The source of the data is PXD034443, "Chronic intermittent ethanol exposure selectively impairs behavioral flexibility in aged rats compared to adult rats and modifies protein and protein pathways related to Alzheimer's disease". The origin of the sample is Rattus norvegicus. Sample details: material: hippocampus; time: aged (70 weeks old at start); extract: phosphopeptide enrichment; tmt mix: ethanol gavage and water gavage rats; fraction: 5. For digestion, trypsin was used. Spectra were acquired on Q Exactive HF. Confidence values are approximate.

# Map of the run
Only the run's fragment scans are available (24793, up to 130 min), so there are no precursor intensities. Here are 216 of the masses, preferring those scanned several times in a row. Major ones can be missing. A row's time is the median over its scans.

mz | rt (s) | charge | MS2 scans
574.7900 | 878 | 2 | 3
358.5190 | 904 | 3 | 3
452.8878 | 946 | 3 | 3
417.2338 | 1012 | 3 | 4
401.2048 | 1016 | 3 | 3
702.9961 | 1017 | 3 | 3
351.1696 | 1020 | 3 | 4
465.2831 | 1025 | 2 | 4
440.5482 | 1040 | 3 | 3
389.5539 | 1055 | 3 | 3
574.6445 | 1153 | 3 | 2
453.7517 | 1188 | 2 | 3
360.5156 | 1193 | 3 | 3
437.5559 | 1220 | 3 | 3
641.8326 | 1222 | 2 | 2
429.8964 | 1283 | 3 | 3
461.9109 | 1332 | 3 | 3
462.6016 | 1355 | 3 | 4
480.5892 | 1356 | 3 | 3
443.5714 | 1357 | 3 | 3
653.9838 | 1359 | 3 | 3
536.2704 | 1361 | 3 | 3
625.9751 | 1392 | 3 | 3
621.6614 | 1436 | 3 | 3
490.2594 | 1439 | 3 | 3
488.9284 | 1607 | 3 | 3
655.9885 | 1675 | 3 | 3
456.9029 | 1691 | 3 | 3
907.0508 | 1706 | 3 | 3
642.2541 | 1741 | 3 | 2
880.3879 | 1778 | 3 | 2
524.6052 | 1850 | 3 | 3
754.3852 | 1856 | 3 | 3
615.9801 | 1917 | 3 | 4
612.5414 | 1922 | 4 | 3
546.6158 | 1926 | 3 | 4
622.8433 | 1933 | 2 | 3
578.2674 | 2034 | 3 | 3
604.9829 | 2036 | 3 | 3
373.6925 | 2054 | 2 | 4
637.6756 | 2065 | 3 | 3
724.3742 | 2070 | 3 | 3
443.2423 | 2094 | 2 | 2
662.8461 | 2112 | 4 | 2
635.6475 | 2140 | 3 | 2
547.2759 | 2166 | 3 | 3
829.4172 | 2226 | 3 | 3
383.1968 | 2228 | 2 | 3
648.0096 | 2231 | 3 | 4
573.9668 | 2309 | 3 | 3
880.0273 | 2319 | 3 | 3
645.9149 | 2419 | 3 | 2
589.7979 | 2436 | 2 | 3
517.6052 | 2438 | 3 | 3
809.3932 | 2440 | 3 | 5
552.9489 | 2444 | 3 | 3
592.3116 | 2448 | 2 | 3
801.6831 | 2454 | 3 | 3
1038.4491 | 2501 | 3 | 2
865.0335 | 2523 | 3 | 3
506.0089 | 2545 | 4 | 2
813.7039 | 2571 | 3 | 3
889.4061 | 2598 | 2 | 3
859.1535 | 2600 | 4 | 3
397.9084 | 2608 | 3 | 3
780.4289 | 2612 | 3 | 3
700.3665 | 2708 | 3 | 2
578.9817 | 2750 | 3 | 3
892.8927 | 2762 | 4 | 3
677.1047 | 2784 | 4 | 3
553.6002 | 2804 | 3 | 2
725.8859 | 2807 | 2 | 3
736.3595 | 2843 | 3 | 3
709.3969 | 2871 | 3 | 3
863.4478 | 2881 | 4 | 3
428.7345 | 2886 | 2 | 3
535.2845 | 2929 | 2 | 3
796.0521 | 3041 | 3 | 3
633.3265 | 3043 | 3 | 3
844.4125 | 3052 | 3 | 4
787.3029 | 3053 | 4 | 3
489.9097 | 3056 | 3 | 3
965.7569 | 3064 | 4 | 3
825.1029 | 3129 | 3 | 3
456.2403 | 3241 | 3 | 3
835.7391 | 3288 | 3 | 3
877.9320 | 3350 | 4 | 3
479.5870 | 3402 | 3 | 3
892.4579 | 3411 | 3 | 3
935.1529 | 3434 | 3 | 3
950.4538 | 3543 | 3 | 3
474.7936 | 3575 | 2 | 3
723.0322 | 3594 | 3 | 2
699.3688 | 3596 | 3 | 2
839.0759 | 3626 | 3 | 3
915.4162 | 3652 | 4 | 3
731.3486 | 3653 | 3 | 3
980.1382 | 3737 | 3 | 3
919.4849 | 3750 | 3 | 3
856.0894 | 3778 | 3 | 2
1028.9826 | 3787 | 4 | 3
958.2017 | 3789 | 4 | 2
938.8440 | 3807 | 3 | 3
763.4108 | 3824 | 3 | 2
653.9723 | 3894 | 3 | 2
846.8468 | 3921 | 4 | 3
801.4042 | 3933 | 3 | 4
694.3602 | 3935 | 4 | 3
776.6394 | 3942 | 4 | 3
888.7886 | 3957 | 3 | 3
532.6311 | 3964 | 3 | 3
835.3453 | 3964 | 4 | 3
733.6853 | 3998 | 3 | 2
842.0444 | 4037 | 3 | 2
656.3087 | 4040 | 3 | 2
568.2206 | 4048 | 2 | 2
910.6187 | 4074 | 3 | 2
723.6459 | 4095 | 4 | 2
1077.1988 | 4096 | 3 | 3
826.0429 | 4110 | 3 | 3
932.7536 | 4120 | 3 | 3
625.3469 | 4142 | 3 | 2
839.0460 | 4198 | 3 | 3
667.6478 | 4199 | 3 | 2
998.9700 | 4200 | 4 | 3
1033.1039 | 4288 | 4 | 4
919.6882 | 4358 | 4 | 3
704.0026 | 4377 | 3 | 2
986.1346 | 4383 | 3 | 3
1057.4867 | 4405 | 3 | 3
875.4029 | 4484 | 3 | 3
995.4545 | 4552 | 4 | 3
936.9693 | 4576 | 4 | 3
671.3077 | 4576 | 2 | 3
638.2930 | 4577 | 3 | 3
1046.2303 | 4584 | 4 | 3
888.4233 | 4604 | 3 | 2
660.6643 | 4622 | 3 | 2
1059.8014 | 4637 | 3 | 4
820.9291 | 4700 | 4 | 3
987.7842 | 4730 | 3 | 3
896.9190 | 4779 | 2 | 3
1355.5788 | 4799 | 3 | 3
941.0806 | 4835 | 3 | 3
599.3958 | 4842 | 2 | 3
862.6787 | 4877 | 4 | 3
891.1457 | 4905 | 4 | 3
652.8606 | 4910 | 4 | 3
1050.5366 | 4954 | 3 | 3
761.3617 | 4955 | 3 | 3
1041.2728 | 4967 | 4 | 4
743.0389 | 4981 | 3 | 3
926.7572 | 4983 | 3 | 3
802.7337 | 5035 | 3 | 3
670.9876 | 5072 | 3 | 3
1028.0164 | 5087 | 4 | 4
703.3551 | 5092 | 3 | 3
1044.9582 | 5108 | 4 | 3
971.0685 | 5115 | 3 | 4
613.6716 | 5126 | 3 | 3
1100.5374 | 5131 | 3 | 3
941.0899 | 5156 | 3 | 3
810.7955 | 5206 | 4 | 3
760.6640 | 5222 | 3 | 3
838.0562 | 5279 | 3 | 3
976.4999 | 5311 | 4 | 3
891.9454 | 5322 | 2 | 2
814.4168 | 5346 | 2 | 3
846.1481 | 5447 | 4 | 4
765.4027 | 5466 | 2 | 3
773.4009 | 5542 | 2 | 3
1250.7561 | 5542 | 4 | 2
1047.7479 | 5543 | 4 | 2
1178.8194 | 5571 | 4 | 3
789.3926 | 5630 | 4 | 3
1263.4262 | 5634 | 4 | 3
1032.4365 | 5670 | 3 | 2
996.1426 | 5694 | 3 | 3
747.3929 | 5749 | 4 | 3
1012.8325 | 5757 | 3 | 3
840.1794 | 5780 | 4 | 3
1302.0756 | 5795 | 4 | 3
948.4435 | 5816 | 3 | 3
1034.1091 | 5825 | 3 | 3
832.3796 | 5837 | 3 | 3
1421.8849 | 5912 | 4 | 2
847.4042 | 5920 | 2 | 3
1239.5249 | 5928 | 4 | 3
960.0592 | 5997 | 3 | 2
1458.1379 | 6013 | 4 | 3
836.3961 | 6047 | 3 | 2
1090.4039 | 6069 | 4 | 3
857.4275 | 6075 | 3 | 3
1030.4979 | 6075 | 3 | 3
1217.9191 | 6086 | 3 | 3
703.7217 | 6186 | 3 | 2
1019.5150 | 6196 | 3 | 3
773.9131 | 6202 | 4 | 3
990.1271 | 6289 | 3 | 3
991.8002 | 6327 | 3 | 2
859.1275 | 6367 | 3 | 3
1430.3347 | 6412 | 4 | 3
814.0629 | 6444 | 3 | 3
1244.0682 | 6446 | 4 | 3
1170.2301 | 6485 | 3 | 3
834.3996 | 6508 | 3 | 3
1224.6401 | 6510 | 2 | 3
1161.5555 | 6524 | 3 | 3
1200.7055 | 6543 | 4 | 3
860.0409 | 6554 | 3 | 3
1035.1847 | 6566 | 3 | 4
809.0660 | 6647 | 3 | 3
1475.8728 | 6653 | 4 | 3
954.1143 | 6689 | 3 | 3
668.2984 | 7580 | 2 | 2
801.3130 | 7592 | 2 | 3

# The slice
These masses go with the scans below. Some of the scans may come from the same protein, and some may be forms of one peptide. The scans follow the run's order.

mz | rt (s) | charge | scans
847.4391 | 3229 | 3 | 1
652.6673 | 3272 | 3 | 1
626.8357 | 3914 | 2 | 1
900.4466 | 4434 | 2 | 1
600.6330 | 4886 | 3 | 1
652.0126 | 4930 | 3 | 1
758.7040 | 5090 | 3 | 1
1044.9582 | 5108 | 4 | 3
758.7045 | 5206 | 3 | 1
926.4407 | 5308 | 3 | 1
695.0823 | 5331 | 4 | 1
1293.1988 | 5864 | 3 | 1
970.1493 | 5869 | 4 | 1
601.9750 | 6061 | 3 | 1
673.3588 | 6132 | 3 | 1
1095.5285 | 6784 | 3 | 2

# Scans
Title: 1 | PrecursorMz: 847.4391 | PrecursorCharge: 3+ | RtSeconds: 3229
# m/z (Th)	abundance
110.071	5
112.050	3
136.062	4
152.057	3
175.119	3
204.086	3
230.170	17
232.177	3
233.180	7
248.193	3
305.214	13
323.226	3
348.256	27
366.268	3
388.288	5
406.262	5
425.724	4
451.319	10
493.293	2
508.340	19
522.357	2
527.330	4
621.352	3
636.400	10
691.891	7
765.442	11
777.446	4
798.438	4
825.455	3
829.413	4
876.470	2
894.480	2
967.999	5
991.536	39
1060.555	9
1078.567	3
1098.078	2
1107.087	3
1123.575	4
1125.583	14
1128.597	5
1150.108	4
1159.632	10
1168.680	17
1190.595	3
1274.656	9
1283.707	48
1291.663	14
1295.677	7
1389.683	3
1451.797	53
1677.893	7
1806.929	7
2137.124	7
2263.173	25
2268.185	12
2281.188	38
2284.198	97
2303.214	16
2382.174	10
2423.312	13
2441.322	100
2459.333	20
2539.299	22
Ranked matches:
  [+304.2071]-TSGAK[+304.2071]DDVS[+79.9663]PEEQGK[+304.2071] - 99%
Peak assignments: [(1451.797, "b9-H3PO4"), (1283.707, "b7"), (991.536, "y6"), (508.340, "y2"), (1168.680, "b6"), (305.214, "cleaved tag"), (765.442, "y4"), (1159.632, "y8-H3PO4"), (451.319, "y1"), (636.400, "y3"), (1274.656, "y9-H3PO4"), (1060.555, "y7-H3PO4"), (1677.893, "b11-H3PO4"), (1806.929, "b12-H3PO4"), (691.891, "b8 2+"), (406.262, "b1"), (967.999, "b13-H3PO4 2+"), (527.330, "b5 2+"), (621.352, "b4"), (1389.683, "y10-H3PO4"), (894.480, "y5"), (493.293, "b2"), (876.470, "y5-H2O")]

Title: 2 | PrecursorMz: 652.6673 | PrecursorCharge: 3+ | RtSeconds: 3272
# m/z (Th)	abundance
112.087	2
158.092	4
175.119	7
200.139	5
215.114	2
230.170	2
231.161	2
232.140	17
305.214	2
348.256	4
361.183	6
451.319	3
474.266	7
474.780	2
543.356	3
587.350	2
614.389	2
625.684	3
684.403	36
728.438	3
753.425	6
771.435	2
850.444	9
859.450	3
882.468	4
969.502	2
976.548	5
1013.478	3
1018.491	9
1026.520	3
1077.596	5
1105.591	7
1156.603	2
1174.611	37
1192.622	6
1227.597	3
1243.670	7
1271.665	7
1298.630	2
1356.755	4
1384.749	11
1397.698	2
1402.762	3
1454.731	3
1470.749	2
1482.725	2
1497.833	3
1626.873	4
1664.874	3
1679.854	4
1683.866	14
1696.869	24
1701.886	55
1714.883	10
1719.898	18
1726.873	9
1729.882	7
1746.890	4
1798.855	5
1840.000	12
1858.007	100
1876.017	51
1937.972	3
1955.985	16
Ranked matches:
  [+304.2071]-RVAGGSGSES[+79.9663]PLLEGR - 99%
Peak assignments: [(1174.611, "b10-H3PO4"), (684.403, "y6"), (232.140, "y2"), (1955.985, "parent"), (1384.749, "b12-H3PO4"), (1105.591, "b9"), (1271.665, "b11-H3PO4"), (175.119, "y1"), (474.266, "y4"), (753.425, "y7-H3PO4"), (361.183, "y3"), (1077.596, "a9"), (976.548, "b8"), (882.468, "y8-H3PO4"), (1626.873, "b14-H3PO4"), (158.092, "y1-NH3"), (543.356, "b2-NH3"), (1227.597, "y13-H3PO4"), (1026.520, "y10-H3PO4"), (728.438, "b5-NH3"), (1454.731, "a12"), (1497.833, "b13-H3PO4"), (1298.630, "y14-H3PO4"), (587.350, "y5"), (231.161, "b1 2+"), (969.502, "y9-H3PO4"), (1482.725, "b12"), (112.087, "R-NH3 immonium"), (215.114, "y2-NH3"), (614.389, "b3-NH3"), (1397.698, "y15-H3PO4"), (305.214, "cleaved tag")]

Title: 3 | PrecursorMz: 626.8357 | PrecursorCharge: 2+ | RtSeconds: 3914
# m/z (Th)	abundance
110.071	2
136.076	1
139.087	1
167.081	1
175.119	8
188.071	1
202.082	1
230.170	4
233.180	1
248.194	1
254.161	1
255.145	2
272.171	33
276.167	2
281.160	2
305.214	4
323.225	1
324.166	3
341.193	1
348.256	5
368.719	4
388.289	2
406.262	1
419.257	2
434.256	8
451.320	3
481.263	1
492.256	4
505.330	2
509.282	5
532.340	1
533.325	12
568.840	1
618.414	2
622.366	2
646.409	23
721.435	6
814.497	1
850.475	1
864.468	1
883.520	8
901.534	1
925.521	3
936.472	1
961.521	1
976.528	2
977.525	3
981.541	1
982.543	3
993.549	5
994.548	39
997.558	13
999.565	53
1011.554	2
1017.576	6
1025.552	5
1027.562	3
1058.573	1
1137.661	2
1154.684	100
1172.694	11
Ranked matches:
  [+304.2071]-EVLPAS[+79.9663]PR - 99%
Peak assignments: [(272.171, "y2"), (646.409, "b3"), (533.325, "b2"), (883.520, "b6-H3PO4"), (434.256, "b1"), (175.119, "y1"), (721.435, "y7-H3PO4"), (509.282, "y5-H3PO4"), (305.214, "cleaved tag"), (255.145, "y2-NH3"), (618.414, "a3"), (622.366, "y6-H3PO4"), (505.330, "a2"), (406.262, "a1"), (814.497, "b5"), (254.161, "y2-H2O"), (341.193, "y3-H3PO4")]

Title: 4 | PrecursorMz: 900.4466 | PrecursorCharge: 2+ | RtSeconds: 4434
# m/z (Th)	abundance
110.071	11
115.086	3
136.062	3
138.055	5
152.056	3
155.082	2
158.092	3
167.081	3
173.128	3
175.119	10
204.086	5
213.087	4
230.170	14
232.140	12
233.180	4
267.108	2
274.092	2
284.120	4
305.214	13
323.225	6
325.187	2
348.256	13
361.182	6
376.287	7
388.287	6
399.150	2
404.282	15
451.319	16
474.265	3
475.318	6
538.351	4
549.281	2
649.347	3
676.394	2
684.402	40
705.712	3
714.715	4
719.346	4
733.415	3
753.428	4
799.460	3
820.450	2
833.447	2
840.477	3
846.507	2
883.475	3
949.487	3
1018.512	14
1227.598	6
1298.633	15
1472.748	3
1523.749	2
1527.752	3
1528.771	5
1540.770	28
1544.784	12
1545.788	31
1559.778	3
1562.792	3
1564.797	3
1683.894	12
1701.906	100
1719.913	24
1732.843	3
Against scan 2, this peptide measures about 156.10 Da lighter. Recurring here: scan 2's y1, y2, y3, y4 and y6. Shifted by that mass: scan 2's b8 to 820.450 (b7 here), b9 to 949.487 (b8 here).
Ranked matches:
  [+304.2071]-VAGGSGSES[+79.9663]PLLEGR - 99%
Peak assignments: [(684.402, "y6"), (404.282, "b1"), (1298.633, "y14-H3PO4"), (1018.512, "b9-H3PO4"), (305.214, "cleaved tag"), (232.140, "y2"), (175.119, "y1"), (376.287, "a1"), (361.182, "y3"), (475.318, "b2"), (1227.598, "y13-H3PO4"), (753.428, "y7-H3PO4"), (733.415, "b6"), (158.092, "y1-NH3"), (949.487, "b8"), (474.265, "y4"), (676.394, "b5"), (820.450, "b7")]

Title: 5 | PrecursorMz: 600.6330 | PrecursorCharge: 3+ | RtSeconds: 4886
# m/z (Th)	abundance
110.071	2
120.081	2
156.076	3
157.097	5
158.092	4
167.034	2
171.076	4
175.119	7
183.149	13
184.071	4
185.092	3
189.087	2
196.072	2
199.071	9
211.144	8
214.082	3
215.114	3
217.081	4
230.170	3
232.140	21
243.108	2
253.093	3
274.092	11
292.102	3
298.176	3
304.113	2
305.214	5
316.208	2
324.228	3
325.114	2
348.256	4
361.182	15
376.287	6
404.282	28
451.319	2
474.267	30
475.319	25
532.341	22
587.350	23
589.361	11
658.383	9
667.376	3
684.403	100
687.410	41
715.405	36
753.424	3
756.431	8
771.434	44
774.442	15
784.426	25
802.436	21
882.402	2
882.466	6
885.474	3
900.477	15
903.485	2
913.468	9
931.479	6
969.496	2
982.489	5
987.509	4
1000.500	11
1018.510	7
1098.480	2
The same neutral mass as scan 4, in a different charge state, but 8 min later. A modification may sit on another residue here, which would move the fragments between the two sites. Shared peaks include scan 4's b1, b2, y1, y2, y3, y4 and y6.
Ranked matches:
  [+304.2071]-VAGGS[+79.9663]GSESPLLEGR - 98%
Peak assignments: [(684.403, "y6"), (771.434, "y7"), (715.405, "b6-H3PO4"), (474.267, "y4"), (404.282, "b1"), (475.319, "b2"), (587.350, "y5"), (532.341, "b3"), (232.140, "y2"), (802.436, "b7-H3PO4"), (900.477, "y8"), (361.182, "y3"), (183.149, "internal PL-CO"), (589.361, "b4"), (658.383, "b5-H3PO4"), (199.071, "internal SE-H2O"), (211.144, "internal PL"), (1018.510, "b9-H3PO4"), (175.119, "y1"), (931.479, "b8-H3PO4"), (882.466, "y8-H2O"), (376.287, "a1"), (305.214, "cleaved tag"), (157.097, "internal SP-CO"), (217.081, "internal SE"), (158.092, "y1-NH3"), (987.509, "y9"), (667.376, "y6-NH3"), (298.176, "internal SPL"), (185.092, "internal SP"), (753.424, "y7-H2O"), (215.114, "y2-NH3"), (324.228, "internal PLL"), (189.087, "internal SE-CO"), (882.402, "b7-H2O"), (304.113, "internal SES"), (1098.480, "b9-H2O"), (969.496, "y9-H2O")]

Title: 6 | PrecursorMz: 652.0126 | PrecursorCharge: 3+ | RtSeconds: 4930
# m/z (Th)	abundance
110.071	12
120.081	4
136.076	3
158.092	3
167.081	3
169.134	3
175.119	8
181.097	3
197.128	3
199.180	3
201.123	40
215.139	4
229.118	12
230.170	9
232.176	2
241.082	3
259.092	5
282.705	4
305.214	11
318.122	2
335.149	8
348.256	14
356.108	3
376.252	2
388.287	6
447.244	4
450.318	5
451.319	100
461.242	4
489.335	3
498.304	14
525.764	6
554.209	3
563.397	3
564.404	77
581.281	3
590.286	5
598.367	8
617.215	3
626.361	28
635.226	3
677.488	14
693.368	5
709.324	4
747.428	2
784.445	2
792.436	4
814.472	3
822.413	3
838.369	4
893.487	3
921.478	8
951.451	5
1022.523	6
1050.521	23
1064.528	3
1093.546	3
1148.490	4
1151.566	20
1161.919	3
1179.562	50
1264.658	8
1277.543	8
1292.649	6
Ranked matches: unidentified

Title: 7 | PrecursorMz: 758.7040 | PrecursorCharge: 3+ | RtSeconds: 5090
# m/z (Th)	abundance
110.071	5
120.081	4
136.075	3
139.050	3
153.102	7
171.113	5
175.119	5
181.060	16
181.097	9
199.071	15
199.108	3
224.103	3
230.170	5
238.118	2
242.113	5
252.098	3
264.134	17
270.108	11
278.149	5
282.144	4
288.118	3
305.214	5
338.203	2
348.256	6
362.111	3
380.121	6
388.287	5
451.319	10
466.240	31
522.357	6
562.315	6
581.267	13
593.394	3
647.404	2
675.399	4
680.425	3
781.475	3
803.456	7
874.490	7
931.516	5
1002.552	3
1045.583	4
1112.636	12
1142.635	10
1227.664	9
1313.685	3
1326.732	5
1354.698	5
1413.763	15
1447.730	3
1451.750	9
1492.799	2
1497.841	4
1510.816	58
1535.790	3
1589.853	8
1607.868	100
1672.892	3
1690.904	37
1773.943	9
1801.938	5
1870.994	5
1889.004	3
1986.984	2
Ranked matches:
  [+42.0106]-SSAPTT[+79.9663]PPSVDK[+304.2071]VDGFSR - 45%
  [+42.0106]-SSAPT[+79.9663]TPPSVDK[+304.2071]VDGFSR - 30%
  [+42.0106]-SS[+79.9663]APTTPPSVDK[+304.2071]VDGFSR - 15%
  [+42.0106]-S[+79.9663]SAPTTPPSVDK[+304.2071]VDGFSR - 10%
Peak assignments (top candidate): [(1607.868, "y12"), (1510.816, "y11"), (1690.904, "y13-H3PO4"), (466.240, "y4"), (264.134, "internal PPS-H2O"), (1413.763, "y10"), (199.071, "b2-H2O"), (581.267, "y5"), (1112.636, "y7"), (270.108, "b3-H2O"), (1227.664, "y8"), (181.097, "internal PT-H2O"), (1589.853, "y12-H2O"), (380.121, "internal PTT[+79.9663]"), (1326.732, "y9"), (175.119, "y1"), (171.113, "internal PT-CO"), (305.214, "cleaved tag"), (282.144, "internal PPS"), (120.081, "F immonium"), (362.111, "internal PTT[+79.9663]-H2O"), (199.108, "internal PT"), (288.118, "b3"), (1889.004, "y15-H3PO4"), (1492.799, "y11-H2O"), (647.404, "internal VDK[+304.2071]"), (1986.984, "y15")]

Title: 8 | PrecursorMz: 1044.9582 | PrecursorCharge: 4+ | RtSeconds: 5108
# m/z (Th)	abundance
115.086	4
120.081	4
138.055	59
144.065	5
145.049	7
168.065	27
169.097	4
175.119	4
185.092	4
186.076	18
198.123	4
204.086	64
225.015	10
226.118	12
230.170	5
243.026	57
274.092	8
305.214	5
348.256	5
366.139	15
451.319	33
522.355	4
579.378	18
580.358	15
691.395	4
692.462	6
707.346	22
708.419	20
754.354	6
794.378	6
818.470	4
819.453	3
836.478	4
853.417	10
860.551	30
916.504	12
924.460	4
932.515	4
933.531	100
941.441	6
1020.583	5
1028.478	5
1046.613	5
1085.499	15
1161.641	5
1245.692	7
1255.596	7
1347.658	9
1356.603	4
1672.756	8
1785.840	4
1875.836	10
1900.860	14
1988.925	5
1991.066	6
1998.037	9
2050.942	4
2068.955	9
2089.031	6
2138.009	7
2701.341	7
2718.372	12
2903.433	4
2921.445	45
Ranked matches:
  [+304.2071]-LRNEDYHDYSSTDVS[+79.9663]PEESPSEGLGSFSPGSYQR - 60%
  [+304.2071]-LRNEDYHDYSSTDVSPEES[+79.9663]PSEGLGSFSPGSYQR - 25%
  [+304.2071]-LRNEDYHDYSSTDVSPEESPS[+79.9663]EGLGSFSPGSYQR - 5%
Peak assignments (top candidate): [(707.346, "y6"), (1085.499, "y10"), (1900.860, "b13"), (1347.658, "b8"), (2068.955, "b15-H3PO4"), (1255.596, "y12"), (941.441, "y8"), (794.378, "y7"), (305.214, "cleaved tag"), (1028.478, "y9"), (120.081, "F immonium"), (932.515, "b5"), (175.119, "y1"), (1785.840, "b12")]

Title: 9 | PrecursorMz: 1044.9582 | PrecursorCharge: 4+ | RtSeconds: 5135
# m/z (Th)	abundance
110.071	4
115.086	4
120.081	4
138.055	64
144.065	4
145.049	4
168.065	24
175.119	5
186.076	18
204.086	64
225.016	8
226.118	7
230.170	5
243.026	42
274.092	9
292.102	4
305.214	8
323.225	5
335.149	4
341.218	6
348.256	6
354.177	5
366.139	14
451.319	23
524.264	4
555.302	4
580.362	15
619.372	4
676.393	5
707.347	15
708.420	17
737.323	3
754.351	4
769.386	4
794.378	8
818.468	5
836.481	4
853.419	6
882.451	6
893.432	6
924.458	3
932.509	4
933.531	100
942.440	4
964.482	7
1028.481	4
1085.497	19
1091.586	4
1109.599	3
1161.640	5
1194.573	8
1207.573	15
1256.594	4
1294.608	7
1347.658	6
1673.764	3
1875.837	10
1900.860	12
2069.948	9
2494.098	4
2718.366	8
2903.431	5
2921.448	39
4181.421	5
Ranked matches:
  [+304.2071]-LRNEDYHDYSSTDVS[+79.9663]PEESPSEGLGSFSPGSYQR - 40%
  [+304.2071]-LRNEDYHDYSSTDVSPEES[+79.9663]PSEGLGSFSPGSYQR - 35%
  [+304.2071]-LRNEDYHDYSSTDVSPEESPS[+79.9663]EGLGSFSPGSYQR - 10%
Peak assignments (top candidate): [(1085.497, "y10"), (707.347, "y6"), (1900.860, "b13"), (794.378, "y7"), (305.214, "cleaved tag"), (1347.658, "b8"), (175.119, "y1"), (354.177, "y6 2+"), (120.081, "F immonium"), (932.509, "b5"), (110.071, "H immonium"), (1028.481, "y9")]

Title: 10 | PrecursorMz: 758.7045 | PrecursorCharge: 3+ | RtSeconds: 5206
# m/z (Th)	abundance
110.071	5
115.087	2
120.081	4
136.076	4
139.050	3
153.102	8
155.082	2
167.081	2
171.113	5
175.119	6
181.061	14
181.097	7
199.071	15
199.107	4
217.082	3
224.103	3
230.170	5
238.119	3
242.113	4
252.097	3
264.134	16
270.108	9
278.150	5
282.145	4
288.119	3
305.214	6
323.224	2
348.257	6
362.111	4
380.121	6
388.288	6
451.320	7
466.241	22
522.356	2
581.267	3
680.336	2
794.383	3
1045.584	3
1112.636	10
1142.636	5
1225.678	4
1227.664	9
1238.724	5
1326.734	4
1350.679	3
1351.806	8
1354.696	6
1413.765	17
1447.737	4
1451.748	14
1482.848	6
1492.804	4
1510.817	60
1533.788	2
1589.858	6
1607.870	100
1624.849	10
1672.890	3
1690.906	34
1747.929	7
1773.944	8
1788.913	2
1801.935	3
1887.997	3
Ranked matches:
  [+42.0106]-SSAPTT[+79.9663]PPSVDK[+304.2071]VDGFSR - 75%
  [+42.0106]-SSAPT[+79.9663]TPPSVDK[+304.2071]VDGFSR - 15%
Peak assignments (top candidate): [(1607.870, "y12"), (1510.817, "y11"), (1690.906, "y13-H3PO4"), (466.241, "y4"), (1413.765, "y10"), (264.134, "internal PPS-H2O"), (199.071, "b2-H2O"), (1112.636, "y7"), (270.108, "b3-H2O"), (1227.664, "y8"), (181.097, "internal PT-H2O"), (1589.858, "y12-H2O"), (380.121, "internal PTT[+79.9663]"), (175.119, "y1"), (305.214, "cleaved tag"), (171.113, "internal PT-CO"), (1492.804, "y11-H2O"), (1326.734, "y9"), (120.081, "F immonium"), (362.111, "internal PTT[+79.9663]-H2O"), (199.107, "internal PT"), (282.145, "internal PPS"), (288.119, "b3"), (581.267, "y5"), (217.082, "b2"), (680.336, "y6")]

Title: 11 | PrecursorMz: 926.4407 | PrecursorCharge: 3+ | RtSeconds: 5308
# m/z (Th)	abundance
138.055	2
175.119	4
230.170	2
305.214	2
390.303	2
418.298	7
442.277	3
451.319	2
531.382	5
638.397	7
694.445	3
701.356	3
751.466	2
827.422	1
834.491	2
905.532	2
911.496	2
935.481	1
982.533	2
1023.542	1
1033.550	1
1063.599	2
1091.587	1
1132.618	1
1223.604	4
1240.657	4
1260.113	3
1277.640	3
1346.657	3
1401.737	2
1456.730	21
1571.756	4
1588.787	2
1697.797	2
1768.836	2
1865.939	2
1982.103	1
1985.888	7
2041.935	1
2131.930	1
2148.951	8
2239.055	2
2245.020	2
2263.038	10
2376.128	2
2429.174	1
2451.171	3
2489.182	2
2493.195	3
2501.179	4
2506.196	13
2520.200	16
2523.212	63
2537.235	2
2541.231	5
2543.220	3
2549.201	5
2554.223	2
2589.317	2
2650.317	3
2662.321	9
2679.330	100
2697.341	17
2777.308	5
Ranked matches:
  [+304.2071]-LLYGC[+57.0215]AGS[+79.9663]DSEC[+57.0215]SAAGRPVPLGR - 99%
Peak assignments: [(1456.730, "y14"), (2148.951, "y21-H3PO4"), (1985.888, "y20-H3PO4"), (418.298, "b1"), (638.397, "y6"), (2777.308, "parent"), (531.382, "b2"), (1223.604, "b9-H3PO4"), (1240.657, "y12"), (1571.756, "y15"), (175.119, "y1"), (694.445, "b3"), (442.277, "y4"), (834.491, "y8-NH3"), (305.214, "cleaved tag"), (911.496, "b5"), (1768.836, "y18-H3PO4"), (982.533, "b6"), (905.532, "y9-NH3"), (390.303, "a1"), (751.466, "b4"), (1063.599, "y11-NH3"), (1697.797, "y17-H3PO4"), (2041.935, "b17-H3PO4")]

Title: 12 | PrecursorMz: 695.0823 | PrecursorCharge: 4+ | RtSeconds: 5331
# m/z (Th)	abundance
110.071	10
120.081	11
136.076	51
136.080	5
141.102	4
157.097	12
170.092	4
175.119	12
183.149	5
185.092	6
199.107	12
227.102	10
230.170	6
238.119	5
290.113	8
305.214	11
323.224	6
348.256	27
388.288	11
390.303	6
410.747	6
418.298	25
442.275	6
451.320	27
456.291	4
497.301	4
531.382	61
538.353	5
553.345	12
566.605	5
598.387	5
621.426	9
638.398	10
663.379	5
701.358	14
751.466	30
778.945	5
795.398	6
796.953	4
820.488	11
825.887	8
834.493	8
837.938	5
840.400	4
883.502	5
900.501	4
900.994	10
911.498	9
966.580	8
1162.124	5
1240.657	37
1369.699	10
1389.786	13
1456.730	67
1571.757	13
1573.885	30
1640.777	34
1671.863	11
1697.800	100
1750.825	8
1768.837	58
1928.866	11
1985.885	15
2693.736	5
Same neutral mass as scan 11, in a different charge state and at about the same time. Shared peaks include that scan's b4, b5, y1, y4, y6, y12, y14 and y15.
Ranked matches:
  [+304.2071]-LLYGC[+57.0215]AGS[+79.9663]DSEC[+57.0215]SAAGRPVPLGR - 95%
Peak assignments: [(1697.800, "y17-H3PO4"), (1456.730, "y14"), (531.382, "b2"), (1768.837, "y18-H3PO4"), (136.076, "Y immonium"), (1240.657, "y12"), (1640.777, "y16-H3PO4"), (751.466, "b4"), (418.298, "b1"), (1985.885, "y20-H3PO4"), (1571.757, "y15"), (175.119, "y1"), (305.214, "cleaved tag"), (1928.866, "y19-H3PO4"), (1369.699, "y13"), (638.398, "y6"), (911.498, "b5"), (834.493, "y8-NH3"), (390.303, "a1"), (442.275, "y4"), (883.502, "a5"), (497.301, "y10 2+")]

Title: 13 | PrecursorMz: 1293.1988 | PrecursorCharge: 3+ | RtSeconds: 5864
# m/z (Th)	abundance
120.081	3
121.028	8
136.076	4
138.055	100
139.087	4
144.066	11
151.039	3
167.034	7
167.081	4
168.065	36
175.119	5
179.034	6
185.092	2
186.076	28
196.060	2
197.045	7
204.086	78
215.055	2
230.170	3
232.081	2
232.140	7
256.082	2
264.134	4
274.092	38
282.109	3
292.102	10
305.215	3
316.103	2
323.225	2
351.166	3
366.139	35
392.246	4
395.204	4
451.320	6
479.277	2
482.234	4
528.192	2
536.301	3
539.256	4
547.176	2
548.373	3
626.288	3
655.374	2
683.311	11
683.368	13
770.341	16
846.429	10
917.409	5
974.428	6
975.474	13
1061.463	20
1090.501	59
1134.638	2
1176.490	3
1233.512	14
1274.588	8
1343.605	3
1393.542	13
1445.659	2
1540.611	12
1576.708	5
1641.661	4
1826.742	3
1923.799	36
Ranked matches:
  [+304.2071]-SSGFYEDPSSTGGPDS[+79.9663]PPSTFC[+57.0215]GDSGFSGSGSYGR - 80%
  [+304.2071]-SSGFYEDPSSTGGPDSPPS[+79.9663]TFC[+57.0215]GDSGFSGSGSYGR - 15%
Peak assignments (top candidate): [(1090.501, "b7"), (1061.463, "y11"), (770.341, "y8"), (1233.512, "y13"), (683.368, "b4"), (975.474, "b6"), (1393.542, "y14"), (1540.611, "y15"), (683.311, "y7"), (846.429, "b5"), (1274.588, "b9"), (232.140, "y2"), (974.428, "y10"), (1576.708, "b13"), (175.119, "y1"), (917.409, "y9"), (392.246, "b1"), (395.204, "y3"), (136.076, "Y immonium"), (539.256, "y5"), (482.234, "y4"), (1641.661, "y16"), (536.301, "b3"), (1176.490, "y12"), (626.288, "y6"), (120.081, "F immonium"), (305.215, "cleaved tag"), (1343.605, "b10-H2O"), (479.277, "b2"), (655.374, "a4")]

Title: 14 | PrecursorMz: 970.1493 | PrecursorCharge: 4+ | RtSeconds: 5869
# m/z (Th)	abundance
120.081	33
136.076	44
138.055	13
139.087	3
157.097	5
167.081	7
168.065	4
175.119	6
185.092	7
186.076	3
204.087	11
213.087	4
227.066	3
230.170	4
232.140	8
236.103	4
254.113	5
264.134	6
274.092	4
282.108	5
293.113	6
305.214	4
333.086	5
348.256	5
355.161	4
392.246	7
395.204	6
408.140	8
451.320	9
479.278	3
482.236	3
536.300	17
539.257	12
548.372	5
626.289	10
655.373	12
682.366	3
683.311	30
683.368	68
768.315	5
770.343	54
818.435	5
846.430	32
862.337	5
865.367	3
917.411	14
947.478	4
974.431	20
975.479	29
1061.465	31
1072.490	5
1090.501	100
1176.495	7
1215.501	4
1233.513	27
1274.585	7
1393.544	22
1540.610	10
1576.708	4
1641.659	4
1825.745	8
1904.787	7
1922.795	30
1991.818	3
Ranked matches:
  [+304.2071]-SSGFYEDPSSTGGPDS[+79.9663]PPSTFC[+57.0215]GDSGFSGSGSYGR - 95%
Peak assignments: [(1090.501, "b7"), (683.368, "b4"), (770.343, "y8"), (136.076, "Y immonium"), (120.081, "F immonium"), (846.430, "b5"), (1061.465, "y11"), (683.311, "y7"), (1922.795, "y19"), (975.479, "b6"), (1233.513, "y13"), (1393.544, "y14"), (974.431, "y10"), (536.300, "b3"), (917.411, "y9"), (655.373, "a4"), (539.257, "y5"), (626.289, "y6"), (1540.610, "y15"), (232.140, "y2"), (408.140, "internal YED"), (1825.745, "y18"), (185.092, "internal PS"), (392.246, "b1"), (1904.787, "y19-H2O"), (167.081, "internal PS-H2O"), (1176.495, "y12"), (1274.585, "b9"), (175.119, "y1"), (395.204, "y3"), (293.113, "internal YE"), (1072.490, "b7-H2O"), (818.435, "a5"), (333.086, "internal C[+57.0215]GD"), (157.097, "internal PS-CO"), (1215.501, "y13-H2O"), (213.087, "internal DP"), (305.214, "cleaved tag"), (947.478, "a6"), (1576.708, "b13"), (1641.659, "y16"), (482.236, "y4"), (1991.818, "y20-H3PO4"), (479.278, "b2")]

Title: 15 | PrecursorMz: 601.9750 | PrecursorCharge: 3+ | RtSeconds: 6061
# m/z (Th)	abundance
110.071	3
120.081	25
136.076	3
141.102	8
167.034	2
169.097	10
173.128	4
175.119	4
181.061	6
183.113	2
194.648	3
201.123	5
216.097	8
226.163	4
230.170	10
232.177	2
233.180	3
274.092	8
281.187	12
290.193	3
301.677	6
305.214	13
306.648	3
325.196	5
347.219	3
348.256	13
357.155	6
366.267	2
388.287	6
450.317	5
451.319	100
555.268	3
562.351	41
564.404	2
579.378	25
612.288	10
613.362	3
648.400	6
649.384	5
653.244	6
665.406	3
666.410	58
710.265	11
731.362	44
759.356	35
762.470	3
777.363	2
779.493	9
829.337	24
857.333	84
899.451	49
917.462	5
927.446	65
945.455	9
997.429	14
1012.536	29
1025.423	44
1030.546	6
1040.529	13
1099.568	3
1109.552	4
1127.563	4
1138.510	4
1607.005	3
Ranked matches: none found

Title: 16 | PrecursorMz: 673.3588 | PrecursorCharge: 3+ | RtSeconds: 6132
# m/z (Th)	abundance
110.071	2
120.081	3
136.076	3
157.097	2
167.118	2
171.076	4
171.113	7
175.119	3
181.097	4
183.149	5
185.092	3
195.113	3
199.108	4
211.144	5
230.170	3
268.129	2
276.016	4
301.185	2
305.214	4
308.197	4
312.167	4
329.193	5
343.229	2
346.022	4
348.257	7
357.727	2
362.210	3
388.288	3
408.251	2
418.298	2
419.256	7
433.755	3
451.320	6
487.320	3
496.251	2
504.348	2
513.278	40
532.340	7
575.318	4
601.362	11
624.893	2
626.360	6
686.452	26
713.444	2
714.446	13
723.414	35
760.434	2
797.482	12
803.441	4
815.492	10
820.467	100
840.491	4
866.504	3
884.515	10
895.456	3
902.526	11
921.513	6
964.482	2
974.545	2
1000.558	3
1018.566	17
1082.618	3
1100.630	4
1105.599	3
Ranked matches:
  [+304.2071]-NLS[+79.9663]LTSPTPPLPSPGR - 99%
Peak assignments: [(820.467, "y8"), (513.278, "y5"), (723.414, "y7"), (1018.566, "y10"), (714.446, "b4-H3PO4"), (601.362, "b3-H3PO4"), (902.526, "b6-H3PO4"), (815.492, "b5-H3PO4"), (171.113, "internal PT-CO"), (532.340, "b2"), (419.256, "b1"), (921.513, "y9"), (626.360, "y6"), (183.149, "internal PL-CO"), (211.144, "internal PL"), (329.193, "y3"), (199.108, "internal PT"), (308.197, "internal PPL"), (181.097, "internal PT-H2O"), (312.167, "y3-NH3"), (803.441, "y8-NH3"), (1100.630, "b8-H3PO4"), (305.214, "cleaved tag"), (175.119, "y1"), (362.210, "y7 2+"), (1105.599, "y11"), (195.113, "internal PP"), (895.456, "b5-H2O"), (1000.558, "y10-H2O"), (185.092, "internal SP"), (504.348, "a2"), (496.251, "y5-NH3"), (157.097, "internal SP-CO"), (167.118, "internal PP-CO")]

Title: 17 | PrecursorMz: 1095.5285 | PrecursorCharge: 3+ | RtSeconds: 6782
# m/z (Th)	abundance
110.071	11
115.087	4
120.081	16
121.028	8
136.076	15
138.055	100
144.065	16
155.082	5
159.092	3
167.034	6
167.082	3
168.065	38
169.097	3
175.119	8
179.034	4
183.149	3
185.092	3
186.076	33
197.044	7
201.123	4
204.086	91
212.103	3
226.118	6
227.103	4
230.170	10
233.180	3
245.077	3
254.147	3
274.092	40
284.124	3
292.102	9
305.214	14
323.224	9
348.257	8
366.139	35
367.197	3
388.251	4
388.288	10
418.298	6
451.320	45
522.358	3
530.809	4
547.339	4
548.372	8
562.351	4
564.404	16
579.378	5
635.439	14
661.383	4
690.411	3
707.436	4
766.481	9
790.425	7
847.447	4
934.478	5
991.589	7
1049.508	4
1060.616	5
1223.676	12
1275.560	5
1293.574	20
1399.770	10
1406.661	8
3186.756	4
Ranked matches:
  [+304.2071]-LENEGSDEDIETDVLYS[+79.9663]PQMALK[+304.2071] - 99%
Peak assignments: [(451.320, "y1"), (1293.574, "b9"), (564.404, "y2"), (136.076, "Y immonium"), (635.439, "y3"), (305.214, "cleaved tag"), (1223.676, "y8-H3PO4"), (766.481, "y4"), (1406.661, "b10"), (991.589, "y6"), (790.425, "b4"), (418.298, "b1"), (1060.616, "y7-H3PO4"), (934.478, "b6"), (1275.560, "b9-H2O"), (661.383, "b3"), (1049.508, "b7"), (547.339, "b2"), (847.447, "b5"), (530.809, "y7-H3PO4 2+")]

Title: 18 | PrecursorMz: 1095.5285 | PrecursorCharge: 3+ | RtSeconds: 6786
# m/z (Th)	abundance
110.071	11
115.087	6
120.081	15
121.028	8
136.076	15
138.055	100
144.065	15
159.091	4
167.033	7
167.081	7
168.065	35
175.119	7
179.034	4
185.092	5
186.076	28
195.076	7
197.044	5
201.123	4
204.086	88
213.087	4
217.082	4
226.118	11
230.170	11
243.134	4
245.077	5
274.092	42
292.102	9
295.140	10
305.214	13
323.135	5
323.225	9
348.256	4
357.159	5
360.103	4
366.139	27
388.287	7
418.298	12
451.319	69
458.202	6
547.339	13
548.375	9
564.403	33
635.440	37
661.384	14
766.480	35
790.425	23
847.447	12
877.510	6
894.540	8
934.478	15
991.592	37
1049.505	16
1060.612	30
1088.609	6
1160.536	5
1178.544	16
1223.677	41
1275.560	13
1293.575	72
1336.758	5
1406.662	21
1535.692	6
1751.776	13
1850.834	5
The same precursor as scan 17 and at about the same time. Shared peaks include scan 17's b7, b9, b10, y1, y2, y3, y4 and y6.
Ranked matches:
  [+304.2071]-LENEGSDEDIETDVLYS[+79.9663]PQMALK[+304.2071] - 99%
Peak assignments: [(1293.575, "b9"), (451.319, "y1"), (1223.677, "y8-H3PO4"), (991.592, "y6"), (635.440, "y3"), (766.480, "y4"), (564.403, "y2"), (1060.612, "y7-H3PO4"), (790.425, "b4"), (1406.662, "b10"), (1178.544, "b8"), (1049.505, "b7"), (136.076, "Y immonium"), (934.478, "b6"), (661.384, "b3"), (1275.560, "b9-H2O"), (547.339, "b2"), (305.214, "cleaved tag"), (1751.776, "b13"), (418.298, "b1"), (847.447, "b5"), (226.118, "internal PQ"), (894.540, "y5"), (877.510, "y5-NH3"), (1535.692, "b11"), (357.159, "internal PQM"), (1336.758, "y9-H3PO4"), (245.077, "internal DE"), (1160.536, "b8-H2O"), (1850.834, "b14"), (217.082, "internal TD"), (243.134, "internal IE"), (360.103, "internal DED")]

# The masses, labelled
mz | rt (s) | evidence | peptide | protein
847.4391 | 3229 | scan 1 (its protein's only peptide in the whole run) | [+304.2071]-TSGAK[+304.2071]DDVS[+79.9663]PEEQGK[+304.2071] | Palm3 (rests on one peptide)
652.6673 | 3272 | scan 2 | [+304.2071]-RVAGGSGSES[+79.9663]PLLEGR | Ptdss2
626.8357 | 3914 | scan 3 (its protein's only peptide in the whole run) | [+304.2071]-EVLPAS[+79.9663]PR | Ankrd11 (rests on one peptide)
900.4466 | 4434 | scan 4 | [+304.2071]-VAGGSGSES[+79.9663]PLLEGR | Ptdss2
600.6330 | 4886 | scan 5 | [+304.2071]-VAGGS[+79.9663]GSESPLLEGR | Ptdss2
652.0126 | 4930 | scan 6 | not assigned | -
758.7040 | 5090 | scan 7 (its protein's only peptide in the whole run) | [+42.0106]-SSAPTT[+79.9663]PPSVDK[+304.2071]VDGFSR (site uncertain) | Ppp2r5e (rests on one peptide)
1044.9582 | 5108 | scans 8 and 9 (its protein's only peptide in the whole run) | [+304.2071]-LRNEDYHDYSSTDVS[+79.9663]PEESPSEGLGSFSPGSYQR (site uncertain) | Slc36a1 (rests on one peptide)
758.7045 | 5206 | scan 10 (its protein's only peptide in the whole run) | [+42.0106]-SSAPTT[+79.9663]PPSVDK[+304.2071]VDGFSR (site uncertain) | Ppp2r5e (rests on one peptide)
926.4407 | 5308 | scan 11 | [+304.2071]-LLYGC[+57.0215]AGS[+79.9663]DSEC[+57.0215]SAAGRPVPLGR | Dact3
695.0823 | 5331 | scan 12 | [+304.2071]-LLYGC[+57.0215]AGS[+79.9663]DSEC[+57.0215]SAAGRPVPLGR | Dact3
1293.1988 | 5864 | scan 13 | [+304.2071]-SSGFYEDPSSTGGPDS[+79.9663]PPSTFC[+57.0215]GDSGFSGSGSYGR (site uncertain) | Dact3
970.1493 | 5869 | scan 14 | [+304.2071]-SSGFYEDPSSTGGPDS[+79.9663]PPSTFC[+57.0215]GDSGFSGSGSYGR | Dact3
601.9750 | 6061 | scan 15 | not assigned | -
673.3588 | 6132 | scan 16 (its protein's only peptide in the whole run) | [+304.2071]-NLS[+79.9663]LTSPTPPLPSPGR | Wipf1 (rests on one peptide)
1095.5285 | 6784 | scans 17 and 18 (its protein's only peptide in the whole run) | [+304.2071]-LENEGSDEDIETDVLYS[+79.9663]PQMALK[+304.2071] | Oga (rests on one peptide)

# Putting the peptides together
- Scans 2, 4 and 5: 2 peptides of Phosphatidylserine synthase 2 (Ptdss2, B2GV22). These scans cover residues 7-22 of its 471 residues.
- Scans 11, 12, 13 and 14: 2 peptides of Dishevelled-binding antagonist of beta-catenin 3 (Dact3, M0R4J7). These scans cover residues 168-202 and 543-565 of its 672 residues.